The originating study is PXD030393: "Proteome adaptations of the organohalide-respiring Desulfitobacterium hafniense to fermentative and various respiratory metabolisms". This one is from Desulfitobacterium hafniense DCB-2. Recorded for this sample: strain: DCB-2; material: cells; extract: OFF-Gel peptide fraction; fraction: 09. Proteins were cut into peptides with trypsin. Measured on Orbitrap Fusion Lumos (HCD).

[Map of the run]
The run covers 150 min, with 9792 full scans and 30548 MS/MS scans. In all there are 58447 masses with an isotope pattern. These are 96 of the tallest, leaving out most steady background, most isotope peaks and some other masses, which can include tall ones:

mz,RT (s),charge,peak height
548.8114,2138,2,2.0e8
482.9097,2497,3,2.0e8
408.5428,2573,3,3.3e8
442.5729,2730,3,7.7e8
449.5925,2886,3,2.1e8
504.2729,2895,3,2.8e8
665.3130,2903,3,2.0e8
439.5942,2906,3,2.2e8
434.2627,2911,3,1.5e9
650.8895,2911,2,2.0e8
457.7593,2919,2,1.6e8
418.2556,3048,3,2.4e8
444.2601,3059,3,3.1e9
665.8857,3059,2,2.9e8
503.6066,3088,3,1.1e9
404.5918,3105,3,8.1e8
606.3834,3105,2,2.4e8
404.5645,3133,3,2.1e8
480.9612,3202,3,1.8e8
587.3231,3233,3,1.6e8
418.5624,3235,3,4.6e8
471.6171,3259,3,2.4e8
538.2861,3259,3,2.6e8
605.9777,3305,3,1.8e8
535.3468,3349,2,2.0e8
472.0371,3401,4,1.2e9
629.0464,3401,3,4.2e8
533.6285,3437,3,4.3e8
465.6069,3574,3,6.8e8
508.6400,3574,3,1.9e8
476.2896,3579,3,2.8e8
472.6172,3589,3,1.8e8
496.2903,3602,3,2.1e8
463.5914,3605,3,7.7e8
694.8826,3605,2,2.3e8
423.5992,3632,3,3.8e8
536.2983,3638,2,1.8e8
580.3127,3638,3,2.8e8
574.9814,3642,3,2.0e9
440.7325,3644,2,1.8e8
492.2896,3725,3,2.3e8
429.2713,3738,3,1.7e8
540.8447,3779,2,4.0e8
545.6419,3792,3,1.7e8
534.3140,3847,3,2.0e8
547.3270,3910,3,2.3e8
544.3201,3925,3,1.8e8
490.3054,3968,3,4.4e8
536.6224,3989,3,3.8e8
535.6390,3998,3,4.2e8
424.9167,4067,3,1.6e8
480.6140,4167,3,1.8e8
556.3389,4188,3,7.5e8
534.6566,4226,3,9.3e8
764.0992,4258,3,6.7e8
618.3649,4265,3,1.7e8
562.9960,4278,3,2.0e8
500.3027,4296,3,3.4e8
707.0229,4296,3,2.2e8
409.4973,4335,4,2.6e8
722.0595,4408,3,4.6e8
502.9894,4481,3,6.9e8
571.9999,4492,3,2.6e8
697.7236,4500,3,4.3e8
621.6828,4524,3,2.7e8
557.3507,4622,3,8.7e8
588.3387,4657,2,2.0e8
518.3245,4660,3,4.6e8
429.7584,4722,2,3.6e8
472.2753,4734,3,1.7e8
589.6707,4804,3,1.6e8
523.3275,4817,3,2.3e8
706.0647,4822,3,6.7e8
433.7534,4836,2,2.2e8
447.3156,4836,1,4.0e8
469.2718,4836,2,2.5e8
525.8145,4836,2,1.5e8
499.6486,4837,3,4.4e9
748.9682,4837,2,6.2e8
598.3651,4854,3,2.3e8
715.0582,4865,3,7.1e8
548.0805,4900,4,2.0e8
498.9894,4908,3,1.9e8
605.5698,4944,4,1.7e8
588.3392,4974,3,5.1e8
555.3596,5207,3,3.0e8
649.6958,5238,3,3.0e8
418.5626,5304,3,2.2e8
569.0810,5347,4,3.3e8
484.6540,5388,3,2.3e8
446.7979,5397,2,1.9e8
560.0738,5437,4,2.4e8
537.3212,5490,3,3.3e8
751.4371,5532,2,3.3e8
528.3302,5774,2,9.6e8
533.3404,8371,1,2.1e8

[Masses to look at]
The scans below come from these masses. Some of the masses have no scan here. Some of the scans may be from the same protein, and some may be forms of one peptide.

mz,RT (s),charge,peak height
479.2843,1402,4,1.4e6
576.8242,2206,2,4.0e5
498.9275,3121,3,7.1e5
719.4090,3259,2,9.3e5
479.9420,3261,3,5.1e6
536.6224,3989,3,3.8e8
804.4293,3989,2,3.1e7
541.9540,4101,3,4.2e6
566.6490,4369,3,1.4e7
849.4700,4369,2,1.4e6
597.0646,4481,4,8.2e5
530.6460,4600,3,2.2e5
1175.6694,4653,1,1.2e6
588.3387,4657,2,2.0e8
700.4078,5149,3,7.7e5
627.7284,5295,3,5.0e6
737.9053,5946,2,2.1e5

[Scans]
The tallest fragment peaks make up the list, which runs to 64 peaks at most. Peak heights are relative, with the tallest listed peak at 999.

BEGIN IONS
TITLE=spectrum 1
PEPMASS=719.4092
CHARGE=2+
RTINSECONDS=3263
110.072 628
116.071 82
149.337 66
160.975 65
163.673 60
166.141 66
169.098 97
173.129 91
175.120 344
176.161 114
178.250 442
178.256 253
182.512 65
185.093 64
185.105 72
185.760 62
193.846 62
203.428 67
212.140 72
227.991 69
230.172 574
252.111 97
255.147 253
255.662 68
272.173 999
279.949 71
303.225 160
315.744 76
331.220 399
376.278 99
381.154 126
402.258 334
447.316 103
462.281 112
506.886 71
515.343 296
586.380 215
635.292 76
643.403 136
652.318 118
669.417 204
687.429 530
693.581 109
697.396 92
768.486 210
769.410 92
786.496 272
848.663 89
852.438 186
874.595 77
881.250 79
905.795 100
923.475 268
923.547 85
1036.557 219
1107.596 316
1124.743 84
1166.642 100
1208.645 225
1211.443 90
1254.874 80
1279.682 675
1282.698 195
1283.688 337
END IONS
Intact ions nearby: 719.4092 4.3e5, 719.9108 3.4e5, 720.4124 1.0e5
What it could be:
#1 [TMT6plex]-TALATVHNEPR, high, 99%
From: LUD domain-containing protein (Dhaf_3084, B8G046)
Fragment assignments: 110.072 is immonium H, 175.120 is y1, 230.172 is tag ion, 252.111 is HN internal, 255.147 is y2-NH3, 272.173 is y2, 303.225 is a1, 331.220 is b1, 381.154 is HNE internal, 402.258 is b2, 462.281 is b7++, 515.343 is b3, 586.380 is b4, 635.292 is y5-NH3, 652.318 is y5, 669.417 is b5-H2O, 687.429 is b5, 768.486 is b6-H2O, 786.496 is b6, 852.438 is y7, 923.475 is y8, 1036.557 is y9, 1107.596 is y10, 1166.642 is b9

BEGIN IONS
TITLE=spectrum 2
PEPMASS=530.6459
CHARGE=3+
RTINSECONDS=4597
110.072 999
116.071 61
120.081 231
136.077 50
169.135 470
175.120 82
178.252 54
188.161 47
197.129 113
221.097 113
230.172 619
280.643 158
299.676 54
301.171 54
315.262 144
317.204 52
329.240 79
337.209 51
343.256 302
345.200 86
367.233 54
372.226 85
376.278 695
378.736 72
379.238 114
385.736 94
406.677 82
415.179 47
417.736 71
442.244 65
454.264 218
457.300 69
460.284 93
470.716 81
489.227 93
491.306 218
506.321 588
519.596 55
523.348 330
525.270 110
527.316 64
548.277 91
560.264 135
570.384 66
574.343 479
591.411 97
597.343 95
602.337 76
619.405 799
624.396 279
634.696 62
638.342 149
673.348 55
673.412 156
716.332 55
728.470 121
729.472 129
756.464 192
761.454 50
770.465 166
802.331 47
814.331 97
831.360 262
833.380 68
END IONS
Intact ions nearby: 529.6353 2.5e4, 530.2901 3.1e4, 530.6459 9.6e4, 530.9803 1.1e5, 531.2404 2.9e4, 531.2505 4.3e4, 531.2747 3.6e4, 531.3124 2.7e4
What it could be:
#1 [TMT6plex]-IYLHPVM[Oxidation]DK[TMT6plex], high, 99%
From: 4Fe-4S ferredoxin-type domain-containing protein (Dhaf_1875, B8FQM6)
Fragment assignments: 110.072 is immonium H, 136.077 is immonium Y, 169.135 is PV-CO internal, 197.129 is PV internal, 230.172 is tag ion, 315.262 is a1, 343.256 is b1, 376.278 is y1, 378.736 is b4++, 385.736 is y5-CH4SO++, 417.736 is y5++, 491.306 is y2, 506.321 is b2, 574.343 is y3-CH4SO, 591.411 is a3, 619.405 is b3, 638.342 is y3, 673.412 is y4-CH4SO, 728.470 is a4, 756.464 is b4, 770.465 is y5-CH4SO

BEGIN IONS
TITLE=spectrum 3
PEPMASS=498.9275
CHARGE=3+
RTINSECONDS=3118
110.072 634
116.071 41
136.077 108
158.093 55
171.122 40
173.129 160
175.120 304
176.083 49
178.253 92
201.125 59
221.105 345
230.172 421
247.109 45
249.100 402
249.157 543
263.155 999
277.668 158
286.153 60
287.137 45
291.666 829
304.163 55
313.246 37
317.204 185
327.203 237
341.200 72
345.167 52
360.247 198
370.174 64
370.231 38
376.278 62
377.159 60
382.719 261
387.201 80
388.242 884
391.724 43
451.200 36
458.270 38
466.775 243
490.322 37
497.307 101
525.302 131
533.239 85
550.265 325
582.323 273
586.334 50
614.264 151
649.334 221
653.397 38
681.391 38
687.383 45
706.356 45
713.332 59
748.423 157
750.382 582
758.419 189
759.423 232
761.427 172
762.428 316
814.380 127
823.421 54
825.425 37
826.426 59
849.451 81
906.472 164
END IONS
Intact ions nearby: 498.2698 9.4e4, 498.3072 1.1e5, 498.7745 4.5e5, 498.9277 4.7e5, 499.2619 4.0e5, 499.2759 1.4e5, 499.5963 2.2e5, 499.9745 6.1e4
What it could be:
#1 [TMT6plex]-SAHGVTVYM[Oxidation]ER, high, 99%
From: LUD domain-containing protein (Dhaf_3084, B8G046)
Fragment assignments: 110.072 is immonium H, 136.077 is immonium Y, 158.093 is y1-NH3, 173.129 is VT-CO internal, 175.120 is y1, 201.125 is VT internal, 230.172 is tag ion, 263.155 is b3++, 286.153 is y2-H2O, 287.137 is y2-NH3, 291.666 is b4++, 304.163 is y2, 317.204 is b1, 341.200 is b5++, 360.247 is a2, 370.231 is b2-H2O, 382.719 is b6-H2O++, 387.201 is y3-CH4SO, 388.242 is b2, 391.724 is b6++, 451.200 is y3, 497.307 is a3, 525.302 is b3, 550.265 is y4-CH4SO, 582.323 is b4, 614.264 is y4, 649.334 is y5-CH4SO, 653.397 is a5, 681.391 is b5, 713.332 is y5, 750.382 is y6-CH4SO, 814.380 is y6, 849.451 is y7-CH4SO, 906.472 is y8-CH4SO

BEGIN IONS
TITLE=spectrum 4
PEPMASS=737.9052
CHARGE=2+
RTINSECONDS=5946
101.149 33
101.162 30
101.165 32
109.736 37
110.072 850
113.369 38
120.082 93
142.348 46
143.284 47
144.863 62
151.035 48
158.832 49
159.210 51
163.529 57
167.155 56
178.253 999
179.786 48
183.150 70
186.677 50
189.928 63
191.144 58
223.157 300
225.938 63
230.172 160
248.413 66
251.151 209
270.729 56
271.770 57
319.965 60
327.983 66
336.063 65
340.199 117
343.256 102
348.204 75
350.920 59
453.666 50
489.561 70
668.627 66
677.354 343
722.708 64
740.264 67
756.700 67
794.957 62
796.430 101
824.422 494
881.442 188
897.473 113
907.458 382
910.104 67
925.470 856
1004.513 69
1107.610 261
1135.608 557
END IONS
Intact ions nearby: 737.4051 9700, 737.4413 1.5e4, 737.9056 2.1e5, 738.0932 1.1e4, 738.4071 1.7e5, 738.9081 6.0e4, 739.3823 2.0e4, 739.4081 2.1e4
What it could be:
#1 [TMT6plex]-LC[Carbamidomethyl]SSFTPIHIA, high, 98%
From: LUD domain-containing protein (Dhaf_3084, B8G046)
Fragment assignments: 110.072 is immonium H, 120.082 is immonium F, 223.157 is IH-CO internal, 230.172 is tag ion, 251.151 is IH internal, 340.199 is y3, 343.256 is b1, 348.204 is PIH internal, 677.354 is b4, 796.430 is a5, 824.422 is b5, 897.473 is a6, 907.458 is b6-H2O, 925.470 is b6, 1004.513 is b7-H2O, 1107.610 is a8, 1135.608 is b8

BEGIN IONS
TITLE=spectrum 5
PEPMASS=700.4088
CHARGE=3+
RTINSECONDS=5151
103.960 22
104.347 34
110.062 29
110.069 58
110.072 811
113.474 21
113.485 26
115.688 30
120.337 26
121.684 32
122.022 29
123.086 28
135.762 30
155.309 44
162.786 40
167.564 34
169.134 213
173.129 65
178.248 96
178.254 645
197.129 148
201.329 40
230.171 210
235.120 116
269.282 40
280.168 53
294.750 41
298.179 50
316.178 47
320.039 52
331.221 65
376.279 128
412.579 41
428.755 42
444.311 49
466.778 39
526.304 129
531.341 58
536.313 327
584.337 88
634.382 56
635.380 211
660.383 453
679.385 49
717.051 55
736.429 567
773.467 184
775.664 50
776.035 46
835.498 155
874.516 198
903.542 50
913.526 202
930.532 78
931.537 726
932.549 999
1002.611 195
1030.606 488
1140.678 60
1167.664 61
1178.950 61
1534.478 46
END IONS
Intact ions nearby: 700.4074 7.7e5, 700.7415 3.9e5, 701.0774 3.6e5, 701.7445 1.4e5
What it could be:
#1 [TMT6plex]-TISEITGVHPVTVC[Carbamidomethyl]K[TMT6plex], high, 99%
From: Transcriptional regulator, Crp/Fnr family (Dhaf_2618, B8FVD5)
Fragment assignments: 110.072 is immonium H, 169.134 is PV-CO internal, 197.129 is PV internal, 230.171 is tag ion, 235.120 is HP internal, 280.168 is PVT-H2O internal, 298.179 is PVT internal, 331.221 is b1, 376.279 is y1, 466.778 is y6++, 526.304 is y7-H2O++, 531.341 is b3, 536.313 is y2, 584.337 is b9++, 635.380 is y3, 660.383 is b4, 736.429 is y4, 773.467 is b5, 835.498 is y5, 874.516 is b6, 903.542 is a7, 913.526 is b7-H2O, 931.537 is b7, 932.549 is y6, 1002.611 is a8, 1030.606 is b8, 1167.664 is b9

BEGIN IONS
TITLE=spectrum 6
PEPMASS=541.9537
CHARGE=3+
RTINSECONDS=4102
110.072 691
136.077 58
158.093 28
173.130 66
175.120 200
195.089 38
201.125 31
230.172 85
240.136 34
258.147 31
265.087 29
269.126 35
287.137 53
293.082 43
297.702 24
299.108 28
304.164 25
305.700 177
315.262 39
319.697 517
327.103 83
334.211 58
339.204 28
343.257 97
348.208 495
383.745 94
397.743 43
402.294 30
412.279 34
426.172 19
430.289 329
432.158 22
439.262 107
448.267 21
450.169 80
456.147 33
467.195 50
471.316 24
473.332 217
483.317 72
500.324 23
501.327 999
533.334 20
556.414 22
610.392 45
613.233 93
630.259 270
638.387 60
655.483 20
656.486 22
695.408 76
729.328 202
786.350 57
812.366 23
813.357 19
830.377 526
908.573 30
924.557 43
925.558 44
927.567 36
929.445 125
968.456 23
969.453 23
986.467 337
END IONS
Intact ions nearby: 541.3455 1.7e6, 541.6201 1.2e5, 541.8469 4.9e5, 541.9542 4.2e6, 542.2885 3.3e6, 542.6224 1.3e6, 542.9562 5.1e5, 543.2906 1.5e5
What it could be:
#1 [TMT6plex]-LSAHGVTVYM[Dioxidation]ER, fairly high, 90%
From: LUD domain-containing protein (Dhaf_3084, B8G046)
Fragment assignments: 110.072 is immonium H, 136.077 is immonium Y, 158.093 is y1-NH3, 173.130 is VT-CO internal, 175.120 is y1, 195.089 is HG internal, 201.125 is VT internal, 230.172 is tag ion, 240.136 is GVT-H2O internal, 258.147 is GVT internal, 265.087 is M[Dioxidation]E-CO internal, 287.137 is y2-NH3, 293.082 is M[Dioxidation]E internal, 299.108 is YM[Dioxidation]-CO internal, 304.164 is y2, 315.262 is a1, 319.697 is b4++, 327.103 is YM[Dioxidation] internal, 339.204 is b5-H2O++, 343.257 is b1, 348.208 is b5++, 397.743 is b6++, 402.294 is a2, 412.279 is b2-H2O, 426.172 is VYM[Dioxidation] internal, 430.289 is b2, 439.262 is b7-H2O++, 448.267 is b7++, 450.169 is y3-NH3, 456.147 is YM[Dioxidation]E internal, 467.195 is y3, 473.332 is a3, 483.317 is b3-H2O, 501.327 is b3, 610.392 is a4, 613.233 is y4-NH3, 630.259 is y4, 638.387 is b4, 695.408 is b5, 729.328 is y5, 812.366 is y6-H2O, 813.357 is y6-NH3, 830.377 is y6, 929.445 is y7, 968.456 is y8-H2O, 969.453 is y8-H2O isotope, 986.467 is y8

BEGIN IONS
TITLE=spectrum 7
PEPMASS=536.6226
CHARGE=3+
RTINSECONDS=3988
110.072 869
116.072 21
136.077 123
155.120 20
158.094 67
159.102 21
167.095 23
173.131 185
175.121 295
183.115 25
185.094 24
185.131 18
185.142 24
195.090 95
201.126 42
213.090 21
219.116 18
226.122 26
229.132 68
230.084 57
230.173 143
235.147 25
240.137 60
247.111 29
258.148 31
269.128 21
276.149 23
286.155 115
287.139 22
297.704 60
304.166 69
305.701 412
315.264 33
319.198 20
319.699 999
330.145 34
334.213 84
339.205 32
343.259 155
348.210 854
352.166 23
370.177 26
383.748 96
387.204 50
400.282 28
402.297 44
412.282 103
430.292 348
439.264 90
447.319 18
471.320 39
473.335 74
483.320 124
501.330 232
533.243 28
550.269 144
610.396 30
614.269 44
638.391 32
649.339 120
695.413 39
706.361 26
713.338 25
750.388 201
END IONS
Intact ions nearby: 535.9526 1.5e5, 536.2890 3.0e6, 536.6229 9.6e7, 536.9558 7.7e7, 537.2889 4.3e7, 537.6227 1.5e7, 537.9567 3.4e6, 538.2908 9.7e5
Against scan 3, this peptide measures about 113.09 Da heavier. The peaks in common include that scan's y1, y2, y4 and y5. Shifted by that mass, divided by the ion's charge: that scan's b1 to 430.292 (b2 here), b2 to 501.330 (b3 here), b3 to 638.391 (b4 here), b3++ to 319.699 (b4++ here), b4 to 695.413 (b5 here).
What it could be:
#1 [TMT6plex]-LSAHGVTVYM[Oxidation]ER, high, 99%
From: LUD domain-containing protein (Dhaf_3084, B8G046)
Fragment assignments: 110.072 is immonium H, 136.077 is immonium Y, 158.094 is y1-NH3, 167.095 is HG-CO internal, 173.131 is VT-CO internal, 175.121 is y1, 183.115 is VT-H2O internal, 195.090 is HG internal, 201.126 is VT internal, 230.173 is tag ion, 240.137 is GVT-H2O internal, 258.148 is GVT internal, 286.155 is y2-H2O, 287.139 is y2-NH3, 304.166 is y2, 315.264 is a1, 319.699 is b4++, 339.205 is b5-H2O++, 343.259 is b1, 348.210 is b5++, 387.204 is y3-CH4SO, 402.297 is a2, 412.282 is b2-H2O, 430.292 is b2, 439.264 is b7-H2O++, 473.335 is a3, 483.320 is b3-H2O, 501.330 is b3, 550.269 is y4-CH4SO, 610.396 is a4, 614.269 is y4, 638.391 is b4, 649.339 is y5-CH4SO, 695.413 is b5, 713.338 is y5, 750.388 is y6-CH4SO

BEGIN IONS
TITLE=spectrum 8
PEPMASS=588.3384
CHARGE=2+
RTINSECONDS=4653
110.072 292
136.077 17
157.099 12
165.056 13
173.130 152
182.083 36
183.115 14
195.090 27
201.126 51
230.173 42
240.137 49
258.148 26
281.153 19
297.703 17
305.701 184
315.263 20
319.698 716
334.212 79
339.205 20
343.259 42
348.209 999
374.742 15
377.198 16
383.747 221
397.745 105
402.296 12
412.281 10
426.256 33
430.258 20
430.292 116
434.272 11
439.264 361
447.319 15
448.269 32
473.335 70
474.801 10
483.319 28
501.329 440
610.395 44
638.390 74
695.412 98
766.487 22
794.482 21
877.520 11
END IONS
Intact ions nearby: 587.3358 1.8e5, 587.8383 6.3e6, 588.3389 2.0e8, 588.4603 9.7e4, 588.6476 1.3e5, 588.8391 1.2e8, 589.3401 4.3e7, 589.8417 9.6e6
Compared with scan 7, this peptide measures about 432.18 Da lighter. Shared peaks include that scan's b1, b2, b3, b4, b4++, b5 and b5++. Shifted by that mass: that scan's y4 to 182.083 (y1 here), y5 to 281.153 (y2 here).
What it could be:
#1 [TMT6plex]-LSAHGVTVY, high, 99%
From: LUD domain-containing protein (Dhaf_3084, B8G046)
Fragment assignments: 110.072 is immonium H, 136.077 is immonium Y, 157.099 is GV internal, 173.130 is VT-CO internal, 182.083 is y1, 183.115 is VT-H2O internal, 195.090 is HG internal, 201.126 is VT internal, 230.173 is tag ion, 240.137 is GVT-H2O internal, 258.148 is GVT internal, 281.153 is y2, 315.263 is a1, 319.698 is b4++, 339.205 is b5-H2O++, 343.259 is b1, 348.209 is b5++, 397.745 is b6++, 402.296 is a2, 412.281 is b2-H2O, 430.292 is b2, 439.264 is b7-H2O++, 448.269 is b7++, 473.335 is a3, 483.319 is b3-H2O, 501.329 is b3, 610.395 is a4, 638.390 is b4, 695.412 is b5, 766.487 is a6, 794.482 is b6, 877.520 is b7-H2O

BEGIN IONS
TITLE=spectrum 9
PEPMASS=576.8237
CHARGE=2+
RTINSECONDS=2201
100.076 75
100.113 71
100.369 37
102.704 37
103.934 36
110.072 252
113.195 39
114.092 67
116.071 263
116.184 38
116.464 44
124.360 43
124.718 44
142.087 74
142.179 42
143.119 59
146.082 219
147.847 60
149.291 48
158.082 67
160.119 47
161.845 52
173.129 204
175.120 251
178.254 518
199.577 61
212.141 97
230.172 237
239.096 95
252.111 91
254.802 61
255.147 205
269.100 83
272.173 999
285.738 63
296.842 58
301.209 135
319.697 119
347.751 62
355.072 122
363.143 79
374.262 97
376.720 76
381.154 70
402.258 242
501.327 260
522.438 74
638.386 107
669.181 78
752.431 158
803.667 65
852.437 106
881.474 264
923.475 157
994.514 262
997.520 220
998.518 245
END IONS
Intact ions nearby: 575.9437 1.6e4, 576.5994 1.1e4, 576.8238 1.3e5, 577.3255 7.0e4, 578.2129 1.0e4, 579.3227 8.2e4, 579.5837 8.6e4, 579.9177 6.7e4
Compared with scan 1, this peptide measures about 285.17 Da lighter. The peaks in common include scan 1's y1, y2 and y7. Shifted by that mass, divided by the ion's charge: that scan's b4 to 301.209 (b1 here), b5 to 402.258 (b2 here), b6 to 501.327 (b3 here), b7++ to 319.697 (b4++ here), b9 to 881.474 (b6 here).
What it could be:
#1 [TMT6plex]-ATVHNEPR, high, 99%
From: LUD domain-containing protein (Dhaf_3084, B8G046)
Fragment assignments: 110.072 is immonium H, 175.120 is y1, 230.172 is tag ion, 252.111 is HN internal, 255.147 is y2-NH3, 272.173 is y2, 301.209 is b1, 319.697 is b4++, 363.143 is HNE-H2O internal, 374.262 is a2, 376.720 is b5++, 381.154 is HNE internal, 402.258 is b2, 501.327 is b3, 638.386 is b4, 752.431 is b5, 852.437 is y7, 881.474 is b6

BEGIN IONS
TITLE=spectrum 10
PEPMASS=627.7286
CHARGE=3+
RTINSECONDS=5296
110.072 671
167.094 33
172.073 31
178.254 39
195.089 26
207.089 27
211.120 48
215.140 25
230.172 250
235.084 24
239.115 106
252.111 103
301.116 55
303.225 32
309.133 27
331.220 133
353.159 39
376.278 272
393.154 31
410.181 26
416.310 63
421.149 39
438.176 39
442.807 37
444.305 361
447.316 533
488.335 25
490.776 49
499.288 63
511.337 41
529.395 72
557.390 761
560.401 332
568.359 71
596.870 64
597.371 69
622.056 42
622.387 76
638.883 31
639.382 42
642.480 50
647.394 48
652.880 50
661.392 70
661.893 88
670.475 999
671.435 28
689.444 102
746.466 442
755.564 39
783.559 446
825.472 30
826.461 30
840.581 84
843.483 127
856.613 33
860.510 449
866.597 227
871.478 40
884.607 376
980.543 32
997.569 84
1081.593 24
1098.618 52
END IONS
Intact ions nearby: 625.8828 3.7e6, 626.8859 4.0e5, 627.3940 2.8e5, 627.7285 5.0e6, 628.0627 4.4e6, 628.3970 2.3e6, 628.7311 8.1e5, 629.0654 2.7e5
What it could be:
#1 [TMT6plex]-TIILITHNGEIAK[TMT6plex], low, 50%
#2 [TMT6plex]-TIIIITHNGEIAK[TMT6plex], low, 50%
From: a variant or close relative of ABC transporter related (Dhaf_2657, B8FW71)
Fragment assignments (best match): 110.072 is immonium H, 172.073 is NG internal, 211.120 is TH-CO internal, 215.140 is IT internal, 230.172 is tag ion, 239.115 is TH internal, 252.111 is HN internal, 301.116 is NGE internal, 303.225 is a1, 309.133 is HNG internal, 331.220 is b1, 353.159 is THN internal, 376.278 is y1, 410.181 is THNG internal, 416.310 is a2, 438.176 is HNGE internal, 444.305 is b2, 447.316 is y2, 490.776 is y7-NH3++, 499.288 is y7++, 511.337 is b7++, 529.395 is a3, 557.390 is b3, 560.401 is y3, 568.359 is b8++, 596.870 is b9++, 597.371 is b9++ isotope, 622.056 is prec-NH3+++, 622.387 is prec-NH3+++ isotope, 642.480 is a4, 652.880 is b10-NH3++, 661.392 is b10++, 661.893 is b10++ isotope, 670.475 is b4, 671.435 is y4-H2O, 689.444 is y4, 746.466 is y5, 755.564 is a5, 783.559 is b5, 843.483 is y6-NH3, 856.613 is a6, 860.510 is y6, 866.597 is b6-H2O, 884.607 is b6, 980.543 is y7-NH3, 997.569 is y7, 1081.593 is y8-NH3, 1098.618 is y8

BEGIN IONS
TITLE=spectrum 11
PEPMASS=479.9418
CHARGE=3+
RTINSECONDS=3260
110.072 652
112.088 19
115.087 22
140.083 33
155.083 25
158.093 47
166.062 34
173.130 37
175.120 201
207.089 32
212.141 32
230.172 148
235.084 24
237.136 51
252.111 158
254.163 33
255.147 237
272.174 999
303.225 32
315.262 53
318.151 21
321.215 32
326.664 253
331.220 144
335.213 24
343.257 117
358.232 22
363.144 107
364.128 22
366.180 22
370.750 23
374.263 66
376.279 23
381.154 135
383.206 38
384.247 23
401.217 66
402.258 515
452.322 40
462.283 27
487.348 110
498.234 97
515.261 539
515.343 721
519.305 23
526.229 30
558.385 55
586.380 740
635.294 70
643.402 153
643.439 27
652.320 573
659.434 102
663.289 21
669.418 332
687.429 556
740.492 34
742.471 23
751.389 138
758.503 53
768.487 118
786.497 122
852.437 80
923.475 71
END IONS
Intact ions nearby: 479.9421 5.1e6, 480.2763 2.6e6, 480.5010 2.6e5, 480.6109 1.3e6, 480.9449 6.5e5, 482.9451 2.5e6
The same neutral mass as scan 1, at another charge and at about the same time. The peaks in common include scan 1's b5, b6, b7++, y1, y2, y5, y7 and y8.
What it could be:
#1 [TMT6plex]-TALATVHNEPR, high, 99%
From: LUD domain-containing protein (Dhaf_3084, B8G046)
Fragment assignments: 110.072 is immonium H, 112.088 is immonium R-NH3, 158.093 is y1-NH3, 175.120 is y1, 230.172 is tag ion, 237.136 is VH internal, 252.111 is HN internal, 254.163 is y2-H2O, 255.147 is y2-NH3, 272.174 is y2, 303.225 is a1, 318.151 is y5-NH3++, 326.664 is y5++, 331.220 is b1, 363.144 is HNE-H2O internal, 374.263 is a2, 381.154 is HNE internal, 383.206 is y3-H2O, 384.247 is b2-H2O, 401.217 is y3, 402.258 is b2, 462.283 is b7++, 487.348 is a3, 498.234 is y4-NH3, 515.261 is y4, 515.343 is b3, 519.305 is b8++, 558.385 is a4, 586.380 is b4, 635.294 is y5-NH3, 652.320 is y5, 659.434 is a5, 669.418 is b5-H2O, 687.429 is b5, 751.389 is y6, 758.503 is a6, 768.487 is b6-H2O, 786.497 is b6, 852.437 is y7, 923.475 is y8

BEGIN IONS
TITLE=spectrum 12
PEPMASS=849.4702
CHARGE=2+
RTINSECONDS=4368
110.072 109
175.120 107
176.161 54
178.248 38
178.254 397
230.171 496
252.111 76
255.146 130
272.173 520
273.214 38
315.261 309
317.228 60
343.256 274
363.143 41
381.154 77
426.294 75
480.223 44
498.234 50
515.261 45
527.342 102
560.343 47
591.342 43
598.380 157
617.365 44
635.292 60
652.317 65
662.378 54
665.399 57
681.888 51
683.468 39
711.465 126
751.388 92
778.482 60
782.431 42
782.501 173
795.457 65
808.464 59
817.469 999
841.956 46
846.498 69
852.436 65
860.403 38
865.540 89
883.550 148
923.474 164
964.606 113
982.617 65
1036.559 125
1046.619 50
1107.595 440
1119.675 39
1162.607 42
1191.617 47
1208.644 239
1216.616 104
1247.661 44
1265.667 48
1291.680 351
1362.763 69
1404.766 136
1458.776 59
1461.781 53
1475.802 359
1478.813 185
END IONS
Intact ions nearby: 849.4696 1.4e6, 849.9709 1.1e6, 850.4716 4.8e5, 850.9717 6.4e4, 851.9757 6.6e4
Against scan 1, the neutral mass is about 260.12 Da heavier. The peaks in common include scan 1's y1, y2, y5, y7, y8, y9 and y10. Shifted by that mass: that scan's b1 to 591.342 (b3 here), b2 to 662.378 (b4 here), b4 to 846.498 (b6 here), b6 to 1046.619 (b8 here).
What it could be:
#1 [TMT6plex]-LM[Oxidation]TALATVHNEPR, high, 99%
From: LUD domain-containing protein (Dhaf_3084, B8G046)
Fragment assignments: 110.072 is immonium H, 175.120 is y1, 230.171 is tag ion, 255.146 is y2-NH3, 272.173 is y2, 315.261 is a1, 343.256 is b1, 363.143 is HNE-H2O internal, 381.154 is HNE internal, 426.294 is b2-CH4SO, 480.223 is VHNE internal, 498.234 is y4-NH3, 515.261 is y4, 527.342 is b3-CH4SO, 591.342 is b3, 598.380 is b4-CH4SO, 635.292 is y5-NH3, 652.317 is y5, 662.378 is b4, 711.465 is b5-CH4SO, 751.388 is y6, 782.501 is b6-CH4SO, 817.469 is prec-CH4SO++, 846.498 is b6, 852.436 is y7, 883.550 is b7-CH4SO, 923.474 is y8, 982.617 is b8-CH4SO, 1036.559 is y9, 1046.619 is b8, 1107.595 is y10, 1119.675 is b9-CH4SO, 1191.617 is y11-NH3, 1208.644 is y11, 1291.680 is y12-CH4SO, 1362.763 is b11-CH4SO

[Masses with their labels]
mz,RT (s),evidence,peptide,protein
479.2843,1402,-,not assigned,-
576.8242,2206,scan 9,[TMT6plex]-ATVHNEPR,LUD domain-containing protein (B8G046)
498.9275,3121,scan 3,[TMT6plex]-SAHGVTVYM[Oxidation]ER,LUD domain-containing protein (B8G046)
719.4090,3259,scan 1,[TMT6plex]-TALATVHNEPR,LUD domain-containing protein (B8G046)
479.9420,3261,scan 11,[TMT6plex]-TALATVHNEPR,LUD domain-containing protein (B8G046)
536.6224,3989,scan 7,[TMT6plex]-LSAHGVTVYM[Oxidation]ER,LUD domain-containing protein (B8G046)
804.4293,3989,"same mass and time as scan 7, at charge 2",[TMT6plex]-LSAHGVTVYM[Oxidation]ER,LUD domain-containing protein (B8G046)
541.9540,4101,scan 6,[TMT6plex]-LSAHGVTVYM[Dioxidation]ER,LUD domain-containing protein (B8G046)
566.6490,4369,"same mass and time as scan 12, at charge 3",[TMT6plex]-LM[Oxidation]TALATVHNEPR,LUD domain-containing protein (B8G046)
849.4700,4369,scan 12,[TMT6plex]-LM[Oxidation]TALATVHNEPR,LUD domain-containing protein (B8G046)
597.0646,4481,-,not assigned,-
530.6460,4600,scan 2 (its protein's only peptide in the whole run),[TMT6plex]-IYLHPVM[Oxidation]DK[TMT6plex],4Fe-4S ferredoxin-type domain-containing protein (B8FQM6) (rests on one peptide)
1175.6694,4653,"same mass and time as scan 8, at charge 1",[TMT6plex]-LSAHGVTVY,LUD domain-containing protein (B8G046)
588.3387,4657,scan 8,[TMT6plex]-LSAHGVTVY,LUD domain-containing protein (B8G046)
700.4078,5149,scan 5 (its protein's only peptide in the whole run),[TMT6plex]-TISEITGVHPVTVC[Carbamidomethyl]K[TMT6plex],"Transcriptional regulator, Crp/Fnr family (B8FVD5) (rests on one peptide)"
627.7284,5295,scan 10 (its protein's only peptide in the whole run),[TMT6plex]-TIILITHNGEIAK[TMT6plex] (I or L uncertain),a variant or close relative of ABC transporter related (B8FW71) (rests on one peptide)
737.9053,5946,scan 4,[TMT6plex]-LC[Carbamidomethyl]SSFTPIHIA,LUD domain-containing protein (B8G046)

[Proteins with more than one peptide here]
- Scans 1, 3, 4, 6, 7, 8, 9, 11 and 12: 7 peptides of LUD domain-containing protein (Dhaf_3084, B8G046). These scans cover residues 64-75, 111-121 and 132-144 of its 191 residues.